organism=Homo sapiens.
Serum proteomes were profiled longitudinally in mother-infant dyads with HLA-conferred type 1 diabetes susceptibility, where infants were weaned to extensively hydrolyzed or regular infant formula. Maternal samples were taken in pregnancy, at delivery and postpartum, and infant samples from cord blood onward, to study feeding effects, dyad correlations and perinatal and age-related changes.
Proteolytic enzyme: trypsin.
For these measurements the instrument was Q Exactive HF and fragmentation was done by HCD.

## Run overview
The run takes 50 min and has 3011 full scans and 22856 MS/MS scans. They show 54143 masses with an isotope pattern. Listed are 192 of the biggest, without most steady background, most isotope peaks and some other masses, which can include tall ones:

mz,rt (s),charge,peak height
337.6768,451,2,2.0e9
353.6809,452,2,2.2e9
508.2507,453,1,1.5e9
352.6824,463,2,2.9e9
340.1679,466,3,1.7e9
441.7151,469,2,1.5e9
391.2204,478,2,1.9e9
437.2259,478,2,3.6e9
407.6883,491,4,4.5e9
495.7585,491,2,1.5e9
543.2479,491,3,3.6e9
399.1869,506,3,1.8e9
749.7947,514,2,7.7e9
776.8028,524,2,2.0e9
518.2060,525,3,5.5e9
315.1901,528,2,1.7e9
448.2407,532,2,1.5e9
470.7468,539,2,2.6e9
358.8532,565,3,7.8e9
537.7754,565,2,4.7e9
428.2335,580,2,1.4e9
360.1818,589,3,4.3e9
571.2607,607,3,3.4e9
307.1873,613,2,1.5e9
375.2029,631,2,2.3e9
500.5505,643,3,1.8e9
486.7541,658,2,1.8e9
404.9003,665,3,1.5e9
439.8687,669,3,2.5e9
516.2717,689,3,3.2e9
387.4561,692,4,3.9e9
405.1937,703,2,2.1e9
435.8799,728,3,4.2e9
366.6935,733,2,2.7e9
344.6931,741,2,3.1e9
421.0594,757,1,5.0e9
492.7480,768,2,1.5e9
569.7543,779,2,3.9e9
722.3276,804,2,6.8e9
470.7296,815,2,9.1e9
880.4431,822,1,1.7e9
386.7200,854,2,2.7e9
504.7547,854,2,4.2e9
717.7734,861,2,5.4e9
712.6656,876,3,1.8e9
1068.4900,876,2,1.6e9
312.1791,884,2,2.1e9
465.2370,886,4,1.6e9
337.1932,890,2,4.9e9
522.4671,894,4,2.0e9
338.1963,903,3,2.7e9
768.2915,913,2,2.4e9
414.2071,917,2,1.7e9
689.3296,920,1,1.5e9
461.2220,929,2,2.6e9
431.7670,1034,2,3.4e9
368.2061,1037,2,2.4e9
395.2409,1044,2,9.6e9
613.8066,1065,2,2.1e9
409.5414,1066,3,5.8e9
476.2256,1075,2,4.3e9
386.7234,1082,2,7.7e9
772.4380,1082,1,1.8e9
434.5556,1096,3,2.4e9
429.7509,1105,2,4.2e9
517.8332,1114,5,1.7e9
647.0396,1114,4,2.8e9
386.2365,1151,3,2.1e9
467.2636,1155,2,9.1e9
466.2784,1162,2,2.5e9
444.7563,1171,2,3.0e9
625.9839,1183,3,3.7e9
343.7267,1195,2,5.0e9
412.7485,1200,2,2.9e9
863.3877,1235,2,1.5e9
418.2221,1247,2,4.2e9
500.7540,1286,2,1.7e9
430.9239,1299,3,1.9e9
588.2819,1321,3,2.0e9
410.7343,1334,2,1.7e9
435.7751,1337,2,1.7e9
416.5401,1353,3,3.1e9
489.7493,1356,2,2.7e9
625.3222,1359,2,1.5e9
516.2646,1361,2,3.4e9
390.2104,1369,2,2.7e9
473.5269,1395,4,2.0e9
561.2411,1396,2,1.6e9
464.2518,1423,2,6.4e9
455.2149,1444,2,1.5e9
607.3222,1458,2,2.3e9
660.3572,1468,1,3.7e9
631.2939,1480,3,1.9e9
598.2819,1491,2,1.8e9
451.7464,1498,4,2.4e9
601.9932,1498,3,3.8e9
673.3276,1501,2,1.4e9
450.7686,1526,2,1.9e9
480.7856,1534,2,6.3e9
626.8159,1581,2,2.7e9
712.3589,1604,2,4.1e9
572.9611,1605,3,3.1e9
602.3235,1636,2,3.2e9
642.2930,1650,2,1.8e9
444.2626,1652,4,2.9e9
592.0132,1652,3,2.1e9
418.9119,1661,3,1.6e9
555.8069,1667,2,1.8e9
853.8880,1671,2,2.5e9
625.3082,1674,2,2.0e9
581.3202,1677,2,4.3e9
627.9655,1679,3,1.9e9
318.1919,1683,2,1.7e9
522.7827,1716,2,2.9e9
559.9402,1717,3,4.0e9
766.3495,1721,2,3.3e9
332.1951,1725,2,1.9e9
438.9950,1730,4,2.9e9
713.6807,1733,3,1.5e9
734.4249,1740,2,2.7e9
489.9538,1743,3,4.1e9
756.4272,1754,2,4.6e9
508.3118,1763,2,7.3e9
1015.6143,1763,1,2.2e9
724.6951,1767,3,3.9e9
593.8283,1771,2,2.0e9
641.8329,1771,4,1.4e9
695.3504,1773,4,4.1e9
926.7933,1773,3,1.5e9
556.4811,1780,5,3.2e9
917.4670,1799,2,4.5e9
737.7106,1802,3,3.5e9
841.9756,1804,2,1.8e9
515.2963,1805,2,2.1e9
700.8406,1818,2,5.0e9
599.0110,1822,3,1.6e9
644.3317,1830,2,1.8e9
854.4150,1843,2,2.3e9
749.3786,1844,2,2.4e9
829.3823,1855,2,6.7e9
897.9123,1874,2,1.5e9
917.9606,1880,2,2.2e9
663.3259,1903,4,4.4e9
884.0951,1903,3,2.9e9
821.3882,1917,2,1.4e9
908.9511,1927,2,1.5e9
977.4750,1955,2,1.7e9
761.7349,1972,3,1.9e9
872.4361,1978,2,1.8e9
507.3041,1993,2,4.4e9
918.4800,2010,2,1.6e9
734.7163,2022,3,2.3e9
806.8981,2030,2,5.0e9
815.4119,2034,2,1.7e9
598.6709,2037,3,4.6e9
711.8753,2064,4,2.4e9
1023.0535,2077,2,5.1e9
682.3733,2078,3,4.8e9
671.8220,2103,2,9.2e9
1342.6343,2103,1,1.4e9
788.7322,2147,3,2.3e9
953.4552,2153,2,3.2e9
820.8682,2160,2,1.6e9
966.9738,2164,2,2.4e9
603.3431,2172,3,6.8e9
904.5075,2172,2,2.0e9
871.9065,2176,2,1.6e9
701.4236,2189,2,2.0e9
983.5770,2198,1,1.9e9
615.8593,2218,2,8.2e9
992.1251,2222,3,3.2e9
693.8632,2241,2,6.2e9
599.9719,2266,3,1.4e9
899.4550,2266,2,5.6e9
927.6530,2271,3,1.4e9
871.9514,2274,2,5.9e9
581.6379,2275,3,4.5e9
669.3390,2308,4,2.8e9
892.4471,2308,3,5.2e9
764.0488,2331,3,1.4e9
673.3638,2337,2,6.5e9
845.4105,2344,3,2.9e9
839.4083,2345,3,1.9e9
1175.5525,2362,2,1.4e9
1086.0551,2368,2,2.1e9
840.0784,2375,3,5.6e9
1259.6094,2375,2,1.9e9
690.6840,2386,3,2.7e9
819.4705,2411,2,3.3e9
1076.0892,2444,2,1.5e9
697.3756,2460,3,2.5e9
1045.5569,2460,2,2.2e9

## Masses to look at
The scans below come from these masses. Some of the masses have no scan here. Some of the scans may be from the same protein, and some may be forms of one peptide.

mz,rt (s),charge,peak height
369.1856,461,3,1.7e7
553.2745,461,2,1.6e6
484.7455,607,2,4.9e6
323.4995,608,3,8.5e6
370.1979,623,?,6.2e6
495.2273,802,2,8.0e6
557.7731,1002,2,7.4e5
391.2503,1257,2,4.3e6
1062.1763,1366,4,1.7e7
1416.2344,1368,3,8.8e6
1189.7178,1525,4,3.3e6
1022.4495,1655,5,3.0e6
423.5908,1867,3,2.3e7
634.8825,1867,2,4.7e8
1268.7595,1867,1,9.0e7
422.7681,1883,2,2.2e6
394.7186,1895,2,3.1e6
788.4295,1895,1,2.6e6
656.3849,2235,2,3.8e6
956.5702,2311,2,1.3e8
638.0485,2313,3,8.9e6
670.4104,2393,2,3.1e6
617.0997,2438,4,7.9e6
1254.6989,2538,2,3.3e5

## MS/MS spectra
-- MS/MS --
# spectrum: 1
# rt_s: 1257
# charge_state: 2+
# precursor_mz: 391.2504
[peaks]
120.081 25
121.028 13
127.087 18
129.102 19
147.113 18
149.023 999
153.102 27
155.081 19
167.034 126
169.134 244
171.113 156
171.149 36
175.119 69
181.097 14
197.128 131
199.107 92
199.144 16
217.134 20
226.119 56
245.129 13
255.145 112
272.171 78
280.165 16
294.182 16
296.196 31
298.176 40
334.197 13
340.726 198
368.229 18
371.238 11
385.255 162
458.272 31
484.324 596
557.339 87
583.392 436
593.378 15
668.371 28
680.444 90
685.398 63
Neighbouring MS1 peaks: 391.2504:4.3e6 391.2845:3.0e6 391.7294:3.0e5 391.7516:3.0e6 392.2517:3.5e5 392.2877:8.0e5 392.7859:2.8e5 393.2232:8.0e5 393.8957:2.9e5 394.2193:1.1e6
Rank 1: TPVVLPR (firm, 99%)
Fragment annotation:
| m/z | ion |
|---|---|
| 169.134 | PV-CO internal |
| 171.113 | a2 |
| 171.149 | VV-CO internal |
| 175.119 | y1 |
| 181.097 | b2-H2O |
| 197.128 | PV internal |
| 199.107 | b2 |
| 199.144 | VV internal |
| 255.145 | y2-NH3 |
| 272.171 | y2 |
| 280.165 | b3-H2O |
| 296.196 | PVV internal |
| 298.176 | b3 |
| 340.726 | y6++ |
| 368.229 | y3-NH3 |
| 385.255 | y3 |
| 484.324 | y4 |
| 583.392 | y5 |
| 680.444 | y6 |

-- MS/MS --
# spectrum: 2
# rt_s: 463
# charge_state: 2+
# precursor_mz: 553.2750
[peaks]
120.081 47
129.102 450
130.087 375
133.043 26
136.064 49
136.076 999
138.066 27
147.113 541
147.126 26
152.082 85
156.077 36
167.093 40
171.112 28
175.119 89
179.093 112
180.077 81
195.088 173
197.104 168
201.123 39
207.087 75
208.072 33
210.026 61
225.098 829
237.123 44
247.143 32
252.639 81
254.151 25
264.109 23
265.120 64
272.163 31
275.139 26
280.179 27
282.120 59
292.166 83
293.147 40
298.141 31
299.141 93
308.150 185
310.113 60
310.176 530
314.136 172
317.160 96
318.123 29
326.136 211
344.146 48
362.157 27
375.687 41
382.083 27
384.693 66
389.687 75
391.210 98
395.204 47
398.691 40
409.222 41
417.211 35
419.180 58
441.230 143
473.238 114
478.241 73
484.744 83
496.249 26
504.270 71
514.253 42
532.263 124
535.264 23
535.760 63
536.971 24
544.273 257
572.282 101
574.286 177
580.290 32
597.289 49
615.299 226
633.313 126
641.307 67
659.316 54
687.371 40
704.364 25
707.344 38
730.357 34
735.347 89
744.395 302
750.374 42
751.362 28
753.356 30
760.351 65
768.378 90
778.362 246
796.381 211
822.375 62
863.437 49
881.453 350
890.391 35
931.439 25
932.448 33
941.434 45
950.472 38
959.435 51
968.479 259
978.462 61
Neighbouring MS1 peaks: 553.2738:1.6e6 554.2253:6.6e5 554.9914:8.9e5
Rank 1: HSHGITYYK (firm, 99%)
Fragment annotation:
| m/z | ion |
|---|---|
| 129.102 | y1-H2O |
| 130.087 | y1-NH3 |
| 136.076 | imm Y |
| 147.113 | y1 |
| 167.093 | HG-CO internal |
| 171.112 | GI internal |
| 195.088 | HG internal |
| 197.104 | a2 |
| 207.087 | b2-H2O |
| 225.098 | b2 |
| 237.123 | TY-CO internal |
| 254.151 | GIT-H2O internal |
| 264.109 | SHG-H2O internal |
| 265.120 | TY internal |
| 272.163 | GIT internal |
| 282.120 | SHG internal |
| 292.166 | y2-H2O |
| 293.147 | y2-NH3 |
| 308.150 | b6-H2O++ |
| 310.176 | y2 |
| 317.160 | b6++ |
| 344.146 | b3-H2O |
| 362.157 | b3 |
| 389.687 | b7-H2O++ |
| 395.204 | SHGI internal |
| 398.691 | b7++ |
| 409.222 | HGIT internal |
| 419.180 | b4 |
| 441.230 | y7++ |
| 473.238 | y3 |
| 484.744 | y8++ |
| 504.270 | a5 |
| 514.253 | b5-H2O |
| 532.263 | b5 |
| 544.273 | prec-H2O++ |
| 574.286 | y4 |
| 615.299 | b6-H2O |
| 633.313 | b6 |
| 687.371 | y5 |
| 744.395 | y6 |
| 768.378 | a7 |
| 778.362 | b7-H2O |
| 796.381 | b7 |
| 863.437 | y7-H2O |
| 881.453 | y7 |
| 931.439 | a8 |
| 941.434 | b8-H2O |
| 950.472 | y8-H2O |
| 959.435 | b8 |
| 968.479 | y8 |

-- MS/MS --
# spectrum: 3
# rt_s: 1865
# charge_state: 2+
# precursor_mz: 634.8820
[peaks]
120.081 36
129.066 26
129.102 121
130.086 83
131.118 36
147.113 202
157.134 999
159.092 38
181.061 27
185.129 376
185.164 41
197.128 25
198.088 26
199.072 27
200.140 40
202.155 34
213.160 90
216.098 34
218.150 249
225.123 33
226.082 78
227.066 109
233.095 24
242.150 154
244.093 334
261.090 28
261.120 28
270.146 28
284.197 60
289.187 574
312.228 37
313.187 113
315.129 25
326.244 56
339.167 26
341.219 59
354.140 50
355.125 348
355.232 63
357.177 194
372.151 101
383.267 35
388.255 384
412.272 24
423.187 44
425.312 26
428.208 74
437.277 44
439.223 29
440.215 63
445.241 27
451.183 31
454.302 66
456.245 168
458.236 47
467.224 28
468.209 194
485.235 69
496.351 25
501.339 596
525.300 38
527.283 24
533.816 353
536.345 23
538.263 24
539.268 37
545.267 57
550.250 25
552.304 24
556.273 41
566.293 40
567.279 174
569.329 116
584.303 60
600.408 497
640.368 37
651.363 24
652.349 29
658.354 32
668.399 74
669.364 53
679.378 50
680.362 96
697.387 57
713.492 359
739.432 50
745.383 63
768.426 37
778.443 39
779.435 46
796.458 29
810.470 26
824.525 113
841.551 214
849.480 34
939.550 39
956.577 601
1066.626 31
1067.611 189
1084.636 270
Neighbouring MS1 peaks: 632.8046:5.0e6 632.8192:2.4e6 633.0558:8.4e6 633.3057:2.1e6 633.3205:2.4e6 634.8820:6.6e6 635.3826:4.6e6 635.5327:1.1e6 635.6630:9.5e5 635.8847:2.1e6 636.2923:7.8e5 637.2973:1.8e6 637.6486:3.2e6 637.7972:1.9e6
Rank 1: ALQDQLVLVAAK (firm, 99%)
Fragment annotation:
| m/z | ion |
|---|---|
| 129.102 | y1-H2O |
| 130.086 | y1-NH3 |
| 147.113 | y1 |
| 157.134 | a2 |
| 185.129 | b2 |
| 185.164 | LV-CO internal |
| 200.140 | y2-H2O |
| 213.160 | LV internal |
| 216.098 | QD-CO internal |
| 218.150 | y2 |
| 242.150 | LQ internal |
| 244.093 | QD internal |
| 284.197 | LVA internal |
| 289.187 | y3 |
| 312.228 | VLV internal |
| 313.187 | b3 |
| 326.244 | LVL internal |
| 341.219 | QLV internal |
| 355.232 | LVAA internal |
| 357.177 | LQD internal |
| 372.151 | QDQ internal |
| 383.267 | VLVA internal |
| 388.255 | y4 |
| 425.312 | LVLV internal |
| 454.302 | QLVL internal |
| 456.245 | DQLV internal |
| 485.235 | LQDQ internal |
| 501.339 | y5 |
| 533.816 | y10-H2O++ |
| 538.263 | b5-H2O |
| 556.273 | b5 |
| 600.408 | y6 |
| 713.492 | y7 |
| 768.426 | b7 |
| 824.525 | y8-NH3 |
| 841.551 | y8 |
| 939.550 | y9-NH3 |
| 956.577 | y9 |
| 1066.626 | y10-H2O |
| 1067.611 | y10-NH3 |
| 1084.636 | y10 |

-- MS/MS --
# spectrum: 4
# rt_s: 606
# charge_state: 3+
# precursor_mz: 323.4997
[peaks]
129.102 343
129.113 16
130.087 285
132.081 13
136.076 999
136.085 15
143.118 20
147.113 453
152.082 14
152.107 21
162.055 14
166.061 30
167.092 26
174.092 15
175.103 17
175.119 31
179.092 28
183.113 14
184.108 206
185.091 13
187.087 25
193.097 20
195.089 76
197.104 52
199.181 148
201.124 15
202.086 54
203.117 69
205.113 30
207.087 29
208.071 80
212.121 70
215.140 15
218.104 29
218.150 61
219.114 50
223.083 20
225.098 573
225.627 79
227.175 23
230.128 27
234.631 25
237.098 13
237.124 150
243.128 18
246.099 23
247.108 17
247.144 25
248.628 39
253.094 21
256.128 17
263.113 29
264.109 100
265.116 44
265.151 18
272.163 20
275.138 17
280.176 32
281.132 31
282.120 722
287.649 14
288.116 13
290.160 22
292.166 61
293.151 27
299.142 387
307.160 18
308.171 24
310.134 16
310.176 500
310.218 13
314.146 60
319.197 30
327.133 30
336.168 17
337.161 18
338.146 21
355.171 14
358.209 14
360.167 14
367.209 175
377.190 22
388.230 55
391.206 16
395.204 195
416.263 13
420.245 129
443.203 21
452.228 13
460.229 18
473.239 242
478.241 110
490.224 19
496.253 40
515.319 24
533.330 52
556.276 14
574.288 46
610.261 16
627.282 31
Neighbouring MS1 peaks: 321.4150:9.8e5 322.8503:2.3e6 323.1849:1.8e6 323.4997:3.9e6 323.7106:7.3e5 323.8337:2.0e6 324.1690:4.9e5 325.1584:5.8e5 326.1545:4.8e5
Relative to scan 2, the neutral mass is about 137.06 Da lighter. The peaks in common include that scan's y1, y2, y3 and y4. Moved by the same mass, divided by the ion's charge: that scan's b3 to 225.098 (b2 here), b4 to 282.120 (b3 here), b5 to 395.204 (b4 here), b6 to 496.253 (b5 here), b6++ to 248.628 (b5++ here).
Rank 1: SHGITYYK (firm, 99%)
Fragment annotation:
| m/z | ion |
|---|---|
| 129.102 | y1-H2O |
| 130.087 | y1-NH3 |
| 136.076 | imm Y |
| 147.113 | y1 |
| 167.092 | HG-CO internal |
| 195.089 | HG internal |
| 197.104 | a2 |
| 207.087 | b2-H2O |
| 215.140 | IT internal |
| 225.098 | b2 |
| 237.124 | y3++ |
| 247.108 | TY-H2O internal |
| 248.628 | b5++ |
| 264.109 | b3-H2O |
| 265.116 | TY internal |
| 272.163 | GIT internal |
| 282.120 | b3 |
| 287.649 | y4++ |
| 292.166 | y2-H2O |
| 293.151 | y2-NH3 |
| 308.171 | HGI internal |
| 310.176 | y2 |
| 327.133 | YY internal |
| 367.209 | a4 |
| 377.190 | b4-H2O |
| 395.204 | b4 |
| 473.239 | y3 |
| 478.241 | b5-H2O |
| 496.253 | b5 |
| 556.276 | y4-H2O |
| 574.288 | y4 |

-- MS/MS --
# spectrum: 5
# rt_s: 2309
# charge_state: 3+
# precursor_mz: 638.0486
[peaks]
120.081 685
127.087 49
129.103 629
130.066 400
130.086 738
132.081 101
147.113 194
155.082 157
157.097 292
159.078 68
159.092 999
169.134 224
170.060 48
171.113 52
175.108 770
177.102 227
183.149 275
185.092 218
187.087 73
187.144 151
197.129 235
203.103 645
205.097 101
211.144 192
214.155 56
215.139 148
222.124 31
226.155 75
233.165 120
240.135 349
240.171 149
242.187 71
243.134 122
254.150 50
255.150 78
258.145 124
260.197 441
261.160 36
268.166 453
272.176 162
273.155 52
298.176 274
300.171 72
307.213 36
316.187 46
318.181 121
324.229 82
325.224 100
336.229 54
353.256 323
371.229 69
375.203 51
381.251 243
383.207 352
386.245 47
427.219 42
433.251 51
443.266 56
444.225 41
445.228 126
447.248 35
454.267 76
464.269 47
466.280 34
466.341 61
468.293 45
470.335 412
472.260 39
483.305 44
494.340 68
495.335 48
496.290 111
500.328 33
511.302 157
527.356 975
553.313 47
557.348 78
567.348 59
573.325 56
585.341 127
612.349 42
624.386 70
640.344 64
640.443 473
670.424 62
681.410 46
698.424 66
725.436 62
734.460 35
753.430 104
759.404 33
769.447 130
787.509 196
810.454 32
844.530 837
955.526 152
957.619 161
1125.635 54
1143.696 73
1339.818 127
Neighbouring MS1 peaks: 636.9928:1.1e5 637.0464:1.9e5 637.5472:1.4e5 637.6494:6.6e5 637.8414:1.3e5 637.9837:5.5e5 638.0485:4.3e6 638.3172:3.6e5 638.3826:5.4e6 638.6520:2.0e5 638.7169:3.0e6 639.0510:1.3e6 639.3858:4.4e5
Rank 1: TTIEKPVWLGFLGPIIK (firm, 99%)
Fragment annotation:
| m/z | ion |
|---|---|
| 120.081 | imm F |
| 127.087 | GP-CO internal |
| 129.103 | y1-H2O |
| 130.086 | y1-NH3 |
| 147.113 | y1 |
| 155.082 | GP internal |
| 159.092 | imm W |
| 169.134 | PV-CO internal |
| 171.113 | LG internal |
| 175.108 | a2 |
| 177.102 | GF-CO internal |
| 183.149 | PI-CO internal |
| 185.092 | b2-H2O |
| 187.144 | y3++ |
| 197.129 | PV internal |
| 203.103 | b2 |
| 205.097 | GF internal |
| 211.144 | PI internal |
| 215.139 | TI internal |
| 226.155 | KP internal |
| 233.165 | FL-CO internal |
| 240.135 | EK-H2O internal |
| 242.187 | y2-H2O |
| 243.134 | IE internal |
| 258.145 | EK internal |
| 260.197 | y2 |
| 261.160 | FL internal |
| 268.166 | LGP internal |
| 272.176 | WL-CO internal |
| 298.176 | b3-H2O |
| 300.171 | WL internal |
| 316.187 | b3 |
| 318.181 | LGF internal |
| 324.229 | PII internal |
| 325.224 | KPV internal |
| 371.229 | IEK internal |
| 375.203 | GFLG internal |
| 381.251 | LGPI internal |
| 383.207 | PVW internal |
| 427.219 | b4-H2O |
| 445.228 | b4 |
| 454.267 | EKPV internal |
| 470.335 | y4 |
| 496.290 | PVWL internal |
| 511.302 | KPVW internal |
| 527.356 | y5 |
| 553.313 | PVWLG internal |
| 573.325 | b5 |
| 640.443 | y6 |
| 734.460 | y13++ |
| 769.447 | b7 |
| 787.509 | y7 |
| 844.530 | y8 |
| 955.526 | b8 |
| 957.619 | y9 |
| 1125.635 | b10 |
| 1143.696 | y10 |
| 1339.818 | y12 |

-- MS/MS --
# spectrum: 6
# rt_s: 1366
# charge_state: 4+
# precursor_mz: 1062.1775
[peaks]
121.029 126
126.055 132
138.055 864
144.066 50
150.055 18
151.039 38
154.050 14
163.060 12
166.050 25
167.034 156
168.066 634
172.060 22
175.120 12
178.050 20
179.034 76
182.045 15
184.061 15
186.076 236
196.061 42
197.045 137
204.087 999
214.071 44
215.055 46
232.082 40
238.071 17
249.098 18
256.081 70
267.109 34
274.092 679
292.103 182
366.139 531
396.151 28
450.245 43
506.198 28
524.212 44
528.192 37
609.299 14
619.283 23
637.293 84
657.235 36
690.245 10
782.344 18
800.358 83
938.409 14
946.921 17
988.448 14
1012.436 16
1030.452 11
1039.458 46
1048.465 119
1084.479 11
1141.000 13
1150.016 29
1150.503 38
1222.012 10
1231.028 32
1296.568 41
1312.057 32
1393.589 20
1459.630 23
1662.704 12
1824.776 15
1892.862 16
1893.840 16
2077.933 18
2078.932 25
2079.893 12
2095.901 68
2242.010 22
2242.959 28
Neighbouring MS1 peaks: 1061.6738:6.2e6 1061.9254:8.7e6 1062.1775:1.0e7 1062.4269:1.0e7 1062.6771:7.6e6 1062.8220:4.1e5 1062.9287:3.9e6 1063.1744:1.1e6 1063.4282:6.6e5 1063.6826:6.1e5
Rank 1: EHEGAIYPDN[Glycan:HexNAc4Hex5Fuc1NeuAc2]TTDFQR isolated at M+2 (good, 90%)
Fragment annotation:
| m/z | ion |
|---|---|
| 138.055 | HexNAc fragment |
| 144.066 | HexNAc fragment |
| 168.066 | HexNAc-2H2O |
| 175.120 | y1 |
| 186.076 | HexNAc-H2O |
| 204.087 | HexNAc |
| 249.098 | b2-H2O |
| 267.109 | b2 |
| 274.092 | NeuAc-H2O |
| 292.103 | NeuAc |
| 366.139 | HexHexNAc |
| 396.151 | b3 |
| 450.245 | y3 |
| 506.198 | b5-H2O |
| 524.212 | b5 |
| 528.192 | Hex2HexNAc |
| 609.299 | a6 |
| 619.283 | b6-H2O |
| 637.293 | b6 |
| 657.235 | HexHexNAcNeuAc |
| 782.344 | b7-H2O |
| 800.358 | b7 |
| 946.921 | Y0++ |
| 1012.436 | b9 |
| 1048.465 | Y1++ |
| 1231.028 | Y3++ |
| 1312.057 | Y4++ |
| 2095.901 | Y1 |

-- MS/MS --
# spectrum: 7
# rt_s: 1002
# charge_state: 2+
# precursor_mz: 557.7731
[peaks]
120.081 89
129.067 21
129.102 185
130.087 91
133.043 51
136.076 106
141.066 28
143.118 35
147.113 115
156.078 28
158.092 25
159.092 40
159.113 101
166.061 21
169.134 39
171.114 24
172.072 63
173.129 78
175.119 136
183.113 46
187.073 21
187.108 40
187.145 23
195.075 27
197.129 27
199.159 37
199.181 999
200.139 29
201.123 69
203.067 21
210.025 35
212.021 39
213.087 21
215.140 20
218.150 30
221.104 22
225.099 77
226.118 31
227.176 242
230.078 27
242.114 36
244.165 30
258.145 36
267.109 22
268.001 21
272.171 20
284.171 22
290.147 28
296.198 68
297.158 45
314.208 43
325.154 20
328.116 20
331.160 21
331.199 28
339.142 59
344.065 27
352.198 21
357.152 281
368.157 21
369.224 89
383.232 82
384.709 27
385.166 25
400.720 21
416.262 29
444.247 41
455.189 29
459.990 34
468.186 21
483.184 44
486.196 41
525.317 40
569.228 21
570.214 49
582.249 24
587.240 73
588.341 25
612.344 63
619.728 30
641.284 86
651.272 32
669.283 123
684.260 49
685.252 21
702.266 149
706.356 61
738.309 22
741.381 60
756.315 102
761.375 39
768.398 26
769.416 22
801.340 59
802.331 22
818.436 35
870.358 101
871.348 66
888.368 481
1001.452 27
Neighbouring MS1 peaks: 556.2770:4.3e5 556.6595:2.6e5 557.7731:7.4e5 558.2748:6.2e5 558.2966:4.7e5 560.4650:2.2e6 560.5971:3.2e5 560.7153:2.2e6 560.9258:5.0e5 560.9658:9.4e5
Rank 1: LISVDTEHSN (firm, 99%)
Fragment annotation:
| m/z | ion |
|---|---|
| 159.113 | SV-CO internal |
| 173.129 | IS-CO internal |
| 183.113 | IS-H2O internal |
| 187.108 | SV internal |
| 199.181 | a2 |
| 201.123 | IS internal |
| 203.067 | y2-NH3 |
| 225.099 | HS internal |
| 227.176 | b2 |
| 267.109 | EH internal |
| 296.198 | b3-H2O |
| 314.208 | b3 |
| 339.142 | y3-H2O |
| 357.152 | y3 |
| 368.157 | TEH internal |
| 455.189 | TEHS internal |
| 468.186 | y4-H2O |
| 483.184 | DTEH internal |
| 486.196 | y4 |
| 569.228 | y5-H2O |
| 570.214 | y5-NH3 |
| 587.240 | y5 |
| 684.260 | y6-H2O |
| 685.252 | y6-NH3 |
| 702.266 | y6 |
| 801.340 | y7 |
| 870.358 | y8-H2O |
| 871.348 | y8-NH3 |
| 888.368 | y8 |
| 1001.452 | y9 |

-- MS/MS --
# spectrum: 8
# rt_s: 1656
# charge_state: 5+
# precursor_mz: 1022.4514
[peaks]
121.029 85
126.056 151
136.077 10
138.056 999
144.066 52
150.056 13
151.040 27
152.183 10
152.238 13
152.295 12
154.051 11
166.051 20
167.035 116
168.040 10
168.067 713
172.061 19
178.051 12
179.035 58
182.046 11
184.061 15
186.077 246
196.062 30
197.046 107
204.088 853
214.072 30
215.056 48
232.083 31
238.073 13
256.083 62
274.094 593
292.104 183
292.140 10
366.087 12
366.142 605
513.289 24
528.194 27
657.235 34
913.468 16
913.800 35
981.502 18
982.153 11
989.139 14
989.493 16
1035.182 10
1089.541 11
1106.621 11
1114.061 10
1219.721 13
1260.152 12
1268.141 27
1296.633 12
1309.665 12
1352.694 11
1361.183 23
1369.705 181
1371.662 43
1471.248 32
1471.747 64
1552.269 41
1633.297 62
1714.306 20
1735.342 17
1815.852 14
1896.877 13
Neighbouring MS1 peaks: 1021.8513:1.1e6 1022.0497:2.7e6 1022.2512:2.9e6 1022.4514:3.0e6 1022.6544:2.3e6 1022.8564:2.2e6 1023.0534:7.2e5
Rank 1: unidentified

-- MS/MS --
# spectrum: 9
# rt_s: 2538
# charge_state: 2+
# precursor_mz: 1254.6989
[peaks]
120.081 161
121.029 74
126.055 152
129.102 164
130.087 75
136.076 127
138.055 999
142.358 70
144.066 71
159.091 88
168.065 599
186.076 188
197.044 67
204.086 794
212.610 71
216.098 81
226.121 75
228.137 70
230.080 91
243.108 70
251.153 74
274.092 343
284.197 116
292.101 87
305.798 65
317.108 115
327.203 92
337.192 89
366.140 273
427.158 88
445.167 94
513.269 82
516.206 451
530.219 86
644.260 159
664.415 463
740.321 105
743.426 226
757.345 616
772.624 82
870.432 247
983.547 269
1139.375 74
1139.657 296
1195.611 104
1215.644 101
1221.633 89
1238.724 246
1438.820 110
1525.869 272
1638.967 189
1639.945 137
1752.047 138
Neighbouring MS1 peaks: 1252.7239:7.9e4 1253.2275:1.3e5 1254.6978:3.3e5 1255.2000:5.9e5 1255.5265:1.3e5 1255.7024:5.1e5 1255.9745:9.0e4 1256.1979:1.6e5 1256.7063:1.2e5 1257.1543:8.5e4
Rank 1: [Carbamyl]-ADSQAQLLLSTVVGVFTAPGLHLK (good, 85%)
Fragment annotation:
| m/z | ion |
|---|---|
| 120.081 | imm F |
| 129.102 | y1-H2O |
| 130.087 | y1-NH3 |
| 230.080 | b2 |
| 317.108 | b3 |
| 427.158 | b4-H2O |
| 445.167 | b4 |
| 516.206 | b5 |
| 644.260 | b6 |
| 664.415 | y6 |
| 740.321 | b7-NH3 |
| 757.345 | b7 |
| 870.432 | b8 |
| 1139.657 | y11 |
| 1238.724 | y12 |
| 1525.869 | y15 |
| 1638.967 | y16 |
| 1752.047 | y17 |

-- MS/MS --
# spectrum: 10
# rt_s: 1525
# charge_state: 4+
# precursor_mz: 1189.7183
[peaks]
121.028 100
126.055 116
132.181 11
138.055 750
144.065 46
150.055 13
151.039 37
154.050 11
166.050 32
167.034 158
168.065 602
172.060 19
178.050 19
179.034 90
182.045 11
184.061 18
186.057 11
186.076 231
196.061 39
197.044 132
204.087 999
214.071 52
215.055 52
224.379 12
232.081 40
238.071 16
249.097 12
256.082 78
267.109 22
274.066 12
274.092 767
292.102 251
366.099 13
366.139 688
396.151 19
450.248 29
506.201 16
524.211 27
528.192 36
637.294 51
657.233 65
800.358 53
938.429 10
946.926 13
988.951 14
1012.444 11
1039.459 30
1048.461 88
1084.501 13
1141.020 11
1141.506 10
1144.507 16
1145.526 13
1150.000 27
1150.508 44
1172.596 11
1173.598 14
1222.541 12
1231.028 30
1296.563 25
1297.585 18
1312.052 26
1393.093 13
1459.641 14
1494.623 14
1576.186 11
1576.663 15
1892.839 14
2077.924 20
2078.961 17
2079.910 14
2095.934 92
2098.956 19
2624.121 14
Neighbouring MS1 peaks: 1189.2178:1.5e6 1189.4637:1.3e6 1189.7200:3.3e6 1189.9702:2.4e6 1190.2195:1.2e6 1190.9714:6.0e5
Rank 1: EHEGAIYPDN[Glycan:HexNAc5Hex6NeuAc3]TTDFQR isolated at M+2 (good, 90%)
Fragment annotation:
| m/z | ion |
|---|---|
| 138.055 | HexNAc fragment |
| 144.065 | HexNAc fragment |
| 168.065 | HexNAc-2H2O |
| 186.076 | HexNAc-H2O |
| 204.087 | HexNAc |
| 249.097 | b2-H2O |
| 267.109 | b2 |
| 274.092 | NeuAc-H2O |
| 292.102 | NeuAc |
| 366.139 | HexHexNAc |
| 396.151 | b3 |
| 450.248 | y3 |
| 506.201 | b5-H2O |
| 524.211 | b5 |
| 528.192 | Hex2HexNAc |
| 637.294 | b6 |
| 657.233 | HexHexNAcNeuAc |
| 800.358 | b7 |
| 946.926 | Y0++ |
| 1012.444 | b9 |
| 1048.461 | Y1++ |
| 1150.000 | Y2++ |
| 1150.508 | Y2++ isotope |
| 1231.028 | Y3++ |
| 1312.052 | Y4++ |
| 1393.093 | Y5++ |
| 1892.839 | Y0 |
| 2095.934 | Y1 |

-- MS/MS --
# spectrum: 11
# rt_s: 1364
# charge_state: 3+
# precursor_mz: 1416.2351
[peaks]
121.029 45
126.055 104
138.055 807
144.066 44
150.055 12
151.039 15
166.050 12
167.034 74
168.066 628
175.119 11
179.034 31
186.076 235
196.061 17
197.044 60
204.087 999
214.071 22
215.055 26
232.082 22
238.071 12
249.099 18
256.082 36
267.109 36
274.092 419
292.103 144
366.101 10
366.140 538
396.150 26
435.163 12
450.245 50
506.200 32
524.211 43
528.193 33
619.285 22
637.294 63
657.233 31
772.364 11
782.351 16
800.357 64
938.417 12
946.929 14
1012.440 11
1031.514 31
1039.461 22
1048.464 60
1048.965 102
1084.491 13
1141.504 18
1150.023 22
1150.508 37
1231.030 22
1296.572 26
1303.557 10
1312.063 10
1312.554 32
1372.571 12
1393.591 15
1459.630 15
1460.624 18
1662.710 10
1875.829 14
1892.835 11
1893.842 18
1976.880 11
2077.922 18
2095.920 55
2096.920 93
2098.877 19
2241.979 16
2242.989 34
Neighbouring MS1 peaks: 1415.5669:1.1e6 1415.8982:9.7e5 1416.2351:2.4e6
Rank 1: EHEGAIYPDNTTDFQR with an N-glycan of about 2353 Da, composition not settled, taking the precursor as the M+1 isotope peak (good, 90%)
Fragment annotation:
| m/z | ion |
|---|---|
| 138.055 | HexNAc fragment |
| 144.066 | HexNAc fragment |
| 168.066 | HexNAc-2H2O |
| 175.119 | y1 |
| 186.076 | HexNAc-H2O |
| 204.087 | HexNAc |
| 249.099 | b2-H2O |
| 267.109 | b2 |
| 366.140 | HexHexNAc |
| 396.150 | b3 |
| 435.163 | b4-H2O |
| 450.245 | y3 |
| 506.200 | b5-H2O |
| 524.211 | b5 |
| 528.193 | Hex2HexNAc |
| 619.285 | b6-H2O |
| 637.294 | b6 |
| 772.364 | a7 |
| 782.351 | b7-H2O |
| 800.357 | b7 |
| 946.929 | Y0++ |
| 1012.440 | b9 |
| 1048.464 | Y1++ |
| 1048.965 | Y1++ isotope |
| 1231.030 | Y3++ |
| 1312.063 | Y4++ |
| 1312.554 | Y4++ isotope |
| 1892.835 | Y0 |
| 1893.842 | Y0 isotope |
| 2095.920 | Y1 |
| 2096.920 | Y1 isotope |

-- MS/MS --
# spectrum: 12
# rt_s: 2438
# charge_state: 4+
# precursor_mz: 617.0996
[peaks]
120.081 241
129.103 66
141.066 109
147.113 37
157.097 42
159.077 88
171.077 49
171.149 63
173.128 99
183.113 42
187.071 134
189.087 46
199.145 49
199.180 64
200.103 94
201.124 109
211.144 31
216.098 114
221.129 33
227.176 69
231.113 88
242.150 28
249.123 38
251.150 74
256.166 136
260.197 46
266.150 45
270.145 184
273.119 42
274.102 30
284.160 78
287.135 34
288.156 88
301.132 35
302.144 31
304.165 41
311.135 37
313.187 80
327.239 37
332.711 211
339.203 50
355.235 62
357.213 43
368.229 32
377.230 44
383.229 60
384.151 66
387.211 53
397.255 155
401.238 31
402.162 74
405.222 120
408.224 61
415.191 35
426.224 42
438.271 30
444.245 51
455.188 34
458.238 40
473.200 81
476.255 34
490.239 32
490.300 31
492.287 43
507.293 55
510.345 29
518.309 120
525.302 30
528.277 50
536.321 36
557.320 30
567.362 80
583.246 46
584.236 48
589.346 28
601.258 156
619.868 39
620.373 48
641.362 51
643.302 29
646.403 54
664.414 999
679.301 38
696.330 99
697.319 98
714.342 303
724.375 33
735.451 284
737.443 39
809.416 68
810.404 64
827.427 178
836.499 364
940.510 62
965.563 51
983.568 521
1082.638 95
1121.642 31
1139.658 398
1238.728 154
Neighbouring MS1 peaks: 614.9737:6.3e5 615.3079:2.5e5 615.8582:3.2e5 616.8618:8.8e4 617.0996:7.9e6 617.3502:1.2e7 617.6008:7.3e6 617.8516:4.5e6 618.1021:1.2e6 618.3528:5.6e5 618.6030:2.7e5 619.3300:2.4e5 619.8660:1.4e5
Against scan 9, the neutral mass is about 43.01 Da lighter. Recurring here: that scan's y6, y11 and y12. Shifted by that mass: scan 9's b2 to 187.071, b3 to 274.102, b4 to 402.162, b5 to 473.200, b6 to 601.258.
Rank 1: ADSQAQLLLSTVVGVFTAPGLHLK (firm, 99%)
Fragment annotation:
| m/z | ion |
|---|---|
| 120.081 | imm F |
| 129.103 | y1-H2O |
| 147.113 | y1 |
| 157.097 | VG internal |
| 159.077 | a2 |
| 171.077 | ST-H2O internal |
| 171.149 | VV-CO internal |
| 173.128 | LS-CO internal |
| 183.113 | LS-H2O internal |
| 187.071 | b2 |
| 189.087 | ST internal |
| 199.145 | VV internal |
| 199.180 | LL-CO internal |
| 200.103 | QA internal |
| 201.124 | LS internal |
| 216.098 | SQ internal |
| 221.129 | FT-CO internal |
| 227.176 | LL internal |
| 231.113 | FT-H2O internal |
| 242.150 | QL internal |
| 249.123 | FT internal |
| 251.150 | LH internal |
| 256.166 | VVG internal |
| 260.197 | y2 |
| 270.145 | TAP internal |
| 274.102 | b3 |
| 287.135 | SQA internal |
| 288.156 | STV internal |
| 304.165 | GVF internal |
| 313.187 | AQL internal |
| 332.711 | y6++ |
| 339.203 | APGL internal |
| 355.235 | QLL internal |
| 357.213 | TVVG internal |
| 368.229 | y7++ |
| 384.151 | b4-H2O |
| 397.255 | y3 |
| 401.238 | LSTV internal |
| 402.162 | b4 |
| 405.222 | PGLH internal |
| 415.191 | SQAQ internal |
| 455.188 | b5-H2O |
| 473.200 | b5 |
| 492.287 | y9++ |
| 510.345 | y4 |
| 518.309 | PGLHL internal |
| 567.362 | y5 |
| 583.246 | b6-H2O |
| 584.236 | b6-NH3 |
| 601.258 | b6 |
| 619.868 | y12++ |
| 620.373 | y12++ isotope |
| 664.414 | y6 |
| 696.330 | b7-H2O |
| 697.319 | b7-NH3 |
| 714.342 | b7 |
| 735.451 | y7 |
| 809.416 | b8-H2O |
| 810.404 | b8-NH3 |
| 827.427 | b8 |
| 836.499 | y8 |
| 940.510 | b9 |
| 965.563 | y9-H2O |
| 983.568 | y9 |
| 1082.638 | y10 |
| 1121.642 | y11-H2O |
| 1139.658 | y11 |
| 1238.728 | y12 |

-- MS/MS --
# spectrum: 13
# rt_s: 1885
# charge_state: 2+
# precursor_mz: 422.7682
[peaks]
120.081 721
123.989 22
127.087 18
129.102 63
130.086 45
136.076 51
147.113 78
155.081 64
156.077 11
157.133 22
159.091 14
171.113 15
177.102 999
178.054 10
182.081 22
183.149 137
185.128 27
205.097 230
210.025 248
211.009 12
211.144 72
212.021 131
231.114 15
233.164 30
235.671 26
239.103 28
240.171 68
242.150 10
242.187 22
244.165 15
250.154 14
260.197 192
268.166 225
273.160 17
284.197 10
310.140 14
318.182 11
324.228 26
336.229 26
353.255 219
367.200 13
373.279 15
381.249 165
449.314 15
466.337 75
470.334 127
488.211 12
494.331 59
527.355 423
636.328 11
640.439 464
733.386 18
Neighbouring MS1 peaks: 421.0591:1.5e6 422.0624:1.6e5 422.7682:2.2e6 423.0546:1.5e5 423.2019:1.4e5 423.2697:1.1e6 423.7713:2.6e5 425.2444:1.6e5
Against scan 5, the neutral mass is about 1067.60 Da lighter. The peaks in common include scan 5's y1, y2, y4, y5 and y6.
Rank 1: GFLGPIIK (firm, 99%)
Fragment annotation:
| m/z | ion |
|---|---|
| 120.081 | imm F |
| 127.087 | GP-CO internal |
| 129.102 | y1-H2O |
| 130.086 | y1-NH3 |
| 147.113 | y1 |
| 155.081 | GP internal |
| 171.113 | LG internal |
| 177.102 | a2 |
| 183.149 | PI-CO internal |
| 205.097 | b2 |
| 211.144 | PI internal |
| 235.671 | y4++ |
| 242.187 | y2-H2O |
| 260.197 | y2 |
| 268.166 | LGP internal |
| 318.182 | b3 |
| 324.228 | PII internal |
| 373.279 | y3 |
| 381.249 | LGPI internal |
| 470.334 | y4 |
| 527.355 | y5 |
| 640.439 | y6 |

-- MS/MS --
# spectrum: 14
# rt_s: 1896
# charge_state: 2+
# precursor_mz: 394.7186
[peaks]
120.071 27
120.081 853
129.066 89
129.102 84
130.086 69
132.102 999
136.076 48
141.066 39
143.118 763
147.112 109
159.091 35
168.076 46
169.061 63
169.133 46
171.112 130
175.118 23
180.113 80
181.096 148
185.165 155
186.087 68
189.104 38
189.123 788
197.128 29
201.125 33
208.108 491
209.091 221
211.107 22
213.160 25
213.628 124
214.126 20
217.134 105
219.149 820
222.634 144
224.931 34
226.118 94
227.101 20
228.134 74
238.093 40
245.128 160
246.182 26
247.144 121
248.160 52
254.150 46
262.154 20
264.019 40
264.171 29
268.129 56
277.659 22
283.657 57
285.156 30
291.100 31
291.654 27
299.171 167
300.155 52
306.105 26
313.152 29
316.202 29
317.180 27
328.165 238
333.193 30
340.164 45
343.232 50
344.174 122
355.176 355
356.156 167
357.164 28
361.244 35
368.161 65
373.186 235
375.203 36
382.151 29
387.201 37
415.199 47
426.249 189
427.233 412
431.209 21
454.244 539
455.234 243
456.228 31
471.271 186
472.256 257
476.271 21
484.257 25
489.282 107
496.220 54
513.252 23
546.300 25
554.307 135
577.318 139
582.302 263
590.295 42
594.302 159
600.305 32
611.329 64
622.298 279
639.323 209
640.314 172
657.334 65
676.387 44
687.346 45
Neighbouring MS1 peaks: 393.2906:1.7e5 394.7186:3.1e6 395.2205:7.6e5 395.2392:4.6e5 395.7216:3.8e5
Rank 1: QPFVQGL (good, 95%)
Fragment annotation:
| m/z | ion |
|---|---|
| 120.081 | imm F |
| 132.102 | y1 |
| 171.112 | y2-H2O |
| 186.087 | QG internal |
| 189.123 | y2 |
| 208.108 | b2-H2O |
| 209.091 | b2-NH3 |
| 217.134 | PF-CO internal |
| 219.149 | FV-CO internal |
| 226.118 | b2 |
| 228.134 | VQ internal |
| 245.128 | PF internal |
| 247.144 | FV internal |
| 285.156 | VQG internal |
| 299.171 | y3-H2O |
| 300.155 | y3-NH3 |
| 317.180 | y3 |
| 355.176 | b3-H2O |
| 356.156 | b3-NH3 |
| 373.186 | b3 |
| 375.203 | FVQ internal |
| 454.244 | b4-H2O |
| 472.256 | b4 |
| 582.302 | b5-H2O |
| 639.323 | b6-H2O |
| 640.314 | b6-NH3 |
| 657.334 | b6 |

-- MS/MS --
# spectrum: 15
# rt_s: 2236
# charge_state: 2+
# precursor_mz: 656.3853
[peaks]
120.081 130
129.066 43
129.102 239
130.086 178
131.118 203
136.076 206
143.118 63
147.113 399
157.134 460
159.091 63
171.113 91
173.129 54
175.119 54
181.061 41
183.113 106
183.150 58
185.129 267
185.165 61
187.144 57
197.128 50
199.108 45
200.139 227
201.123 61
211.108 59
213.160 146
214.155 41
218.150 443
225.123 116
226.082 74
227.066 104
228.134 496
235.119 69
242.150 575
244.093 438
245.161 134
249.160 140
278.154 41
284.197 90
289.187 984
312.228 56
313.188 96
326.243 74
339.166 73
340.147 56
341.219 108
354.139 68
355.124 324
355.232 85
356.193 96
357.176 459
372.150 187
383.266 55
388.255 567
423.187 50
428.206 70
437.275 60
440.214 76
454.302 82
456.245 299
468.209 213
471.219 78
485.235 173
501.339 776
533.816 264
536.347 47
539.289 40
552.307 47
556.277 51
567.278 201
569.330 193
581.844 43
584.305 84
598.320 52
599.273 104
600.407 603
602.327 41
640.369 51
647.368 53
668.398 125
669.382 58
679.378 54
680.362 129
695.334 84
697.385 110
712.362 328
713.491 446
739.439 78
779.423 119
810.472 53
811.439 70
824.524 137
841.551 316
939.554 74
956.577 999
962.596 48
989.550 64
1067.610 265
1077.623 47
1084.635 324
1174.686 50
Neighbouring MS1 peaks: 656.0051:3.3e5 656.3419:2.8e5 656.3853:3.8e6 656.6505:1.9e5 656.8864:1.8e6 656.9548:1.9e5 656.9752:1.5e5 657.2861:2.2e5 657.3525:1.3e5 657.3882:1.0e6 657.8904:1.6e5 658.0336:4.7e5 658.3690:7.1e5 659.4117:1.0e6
Against scan 3, this peptide measures about 43.01 Da heavier. Recurring here: scan 3's y3, y4, y5, y6, y7, y8, y9 and y10. Moved by the same mass: that scan's b2 to 228.134, b3 to 356.193, b5 to 599.273.
Rank 1: [Carbamyl]-ALQDQLVLVAAK (fair, 65%)
Fragment annotation:
| m/z | ion |
|---|---|
| 129.102 | y1-H2O |
| 130.086 | y1-NH3 |
| 143.118 | VA-CO internal |
| 147.113 | y1 |
| 171.113 | VA internal |
| 185.165 | LV-CO internal |
| 200.139 | a2 |
| 201.123 | y2-NH3 |
| 213.160 | LV internal |
| 214.155 | LQ-CO internal |
| 218.150 | y2 |
| 228.134 | b2 |
| 242.150 | LQ internal |
| 244.093 | QD internal |
| 284.197 | LVA internal |
| 289.187 | y3 |
| 312.228 | VLV internal |
| 326.243 | LVL internal |
| 339.166 | b3-NH3 |
| 341.219 | QLV internal |
| 355.232 | LVAA internal |
| 356.193 | b3 |
| 357.176 | LQD internal |
| 372.150 | QDQ internal |
| 383.266 | VLVA internal |
| 388.255 | y4 |
| 454.302 | QLVL internal |
| 456.245 | DQLV internal |
| 471.219 | b4 |
| 485.235 | LQDQ internal |
| 501.339 | y5 |
| 533.816 | y10-H2O++ |
| 599.273 | b5 |
| 600.407 | y6 |
| 695.334 | b6-NH3 |
| 712.362 | b6 |
| 713.491 | y7 |
| 824.524 | y8-NH3 |
| 841.551 | y8 |
| 939.554 | y9-NH3 |
| 956.577 | y9 |
| 1067.610 | y10-NH3 |
| 1084.635 | y10 |

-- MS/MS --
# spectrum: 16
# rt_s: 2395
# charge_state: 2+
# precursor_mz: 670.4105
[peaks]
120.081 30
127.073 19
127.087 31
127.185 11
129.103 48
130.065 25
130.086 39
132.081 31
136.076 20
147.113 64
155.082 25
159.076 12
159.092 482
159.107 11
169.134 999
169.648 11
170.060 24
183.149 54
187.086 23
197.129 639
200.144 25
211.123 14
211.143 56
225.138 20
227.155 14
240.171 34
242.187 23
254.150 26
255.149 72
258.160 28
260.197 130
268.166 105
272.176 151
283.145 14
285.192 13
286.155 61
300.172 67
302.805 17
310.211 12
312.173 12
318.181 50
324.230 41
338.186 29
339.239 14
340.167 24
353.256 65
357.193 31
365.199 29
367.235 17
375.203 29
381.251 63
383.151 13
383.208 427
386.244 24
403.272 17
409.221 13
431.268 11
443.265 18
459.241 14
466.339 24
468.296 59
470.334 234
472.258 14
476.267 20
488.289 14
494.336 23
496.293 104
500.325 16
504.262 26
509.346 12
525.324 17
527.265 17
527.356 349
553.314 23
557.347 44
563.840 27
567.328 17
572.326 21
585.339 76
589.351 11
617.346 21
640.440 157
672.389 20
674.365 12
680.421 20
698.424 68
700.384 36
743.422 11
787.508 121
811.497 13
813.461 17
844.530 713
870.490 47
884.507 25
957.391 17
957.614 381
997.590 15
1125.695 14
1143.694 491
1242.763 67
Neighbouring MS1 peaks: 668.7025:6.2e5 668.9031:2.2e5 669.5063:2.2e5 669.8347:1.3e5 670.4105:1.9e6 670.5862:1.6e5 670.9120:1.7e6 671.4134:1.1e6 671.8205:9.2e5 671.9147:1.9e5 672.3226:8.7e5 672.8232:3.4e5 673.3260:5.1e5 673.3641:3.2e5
Relative to scan 13, this peptide measures about 495.28 Da heavier. The peaks in common include scan 13's y1, y2, y4, y5 and y6. Moved by the same mass: that scan's b2 to 700.384 (b6 here), b3 to 813.461 (b7 here).
Rank 1: PVWLGFLGPIIK (firm, 99%)
Fragment annotation:
| m/z | ion |
|---|---|
| 120.081 | imm F |
| 127.087 | GP-CO internal |
| 129.103 | y1-H2O |
| 130.086 | y1-NH3 |
| 147.113 | y1 |
| 155.082 | GP internal |
| 159.092 | imm W |
| 169.134 | a2 |
| 183.149 | PI-CO internal |
| 197.129 | b2 |
| 211.143 | PI internal |
| 242.187 | y2-H2O |
| 258.160 | VW-CO internal |
| 260.197 | y2 |
| 268.166 | LGP internal |
| 272.176 | WL-CO internal |
| 286.155 | VW internal |
| 300.172 | WL internal |
| 318.181 | LGF internal |
| 324.230 | PII internal |
| 357.193 | WLG internal |
| 365.199 | b3-H2O |
| 375.203 | GFLG internal |
| 381.251 | LGPI internal |
| 383.208 | b3 |
| 431.268 | LGFL internal |
| 468.296 | a4 |
| 470.334 | y4 |
| 496.293 | b4 |
| 504.262 | WLGF internal |
| 527.356 | y5 |
| 553.314 | b5 |
| 563.840 | y10-NH3++ |
| 640.440 | y6 |
| 672.389 | a6 |
| 700.384 | b6 |
| 787.508 | y7 |
| 813.461 | b7 |
| 844.530 | y8 |
| 870.490 | b8 |
| 957.614 | y9 |
| 1143.694 | y10 |
| 1242.763 | y11 |

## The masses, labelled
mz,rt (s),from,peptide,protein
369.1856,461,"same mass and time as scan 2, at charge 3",HSHGITYYK,CP
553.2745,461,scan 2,HSHGITYYK,CP
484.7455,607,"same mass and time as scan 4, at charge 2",SHGITYYK,CP
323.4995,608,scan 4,SHGITYYK,CP
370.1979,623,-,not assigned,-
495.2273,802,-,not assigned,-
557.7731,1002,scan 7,LISVDTEHSN,CP
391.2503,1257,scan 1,TPVVLPR,AGT
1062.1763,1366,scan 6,EHEGAIYPDN[Glycan:HexNAc4Hex5Fuc1NeuAc2]TTDFQR isolated at M+2,CP
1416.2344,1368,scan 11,"EHEGAIYPDNTTDFQR plus an N-glycan near 2353 Da; its composition is open, taking the precursor as the M+1 isotope peak",CP
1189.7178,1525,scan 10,EHEGAIYPDN[Glycan:HexNAc5Hex6NeuAc3]TTDFQR isolated at M+2,CP
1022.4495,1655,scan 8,not assigned,-
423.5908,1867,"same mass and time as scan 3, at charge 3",ALQDQLVLVAAK,AGT
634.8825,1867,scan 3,ALQDQLVLVAAK,AGT
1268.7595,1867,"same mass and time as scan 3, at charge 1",ALQDQLVLVAAK,AGT
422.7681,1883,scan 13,GFLGPIIK,CP
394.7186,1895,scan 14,QPFVQGL,AGT
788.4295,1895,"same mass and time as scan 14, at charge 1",QPFVQGL,AGT
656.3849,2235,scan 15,[Carbamyl]-ALQDQLVLVAAK (uncertain),"AGT, if the peptide is right"
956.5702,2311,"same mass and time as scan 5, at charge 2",TTIEKPVWLGFLGPIIK,CP
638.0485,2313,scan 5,TTIEKPVWLGFLGPIIK,CP
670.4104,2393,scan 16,PVWLGFLGPIIK,CP
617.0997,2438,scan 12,ADSQAQLLLSTVVGVFTAPGLHLK,AGT
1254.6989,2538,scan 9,[Carbamyl]-ADSQAQLLLSTVVGVFTAPGLHLK,AGT

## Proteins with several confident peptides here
- Scans 1, 3, 9, 12 and 14: 4 peptides of Angiotensinogen (AGT, P01019). These scans cover residues 74-85, 188-218 and 222-228 of its 476 residues. Scan 15 may belong here too.
- Scans 2, 4, 5, 6, 7, 10, 11, 13 and 16: 7 peptides of Ceruloplasmin (CP, P00450). These scans cover residues 44-53, 82-98 and 120-144 of its 1065 residues.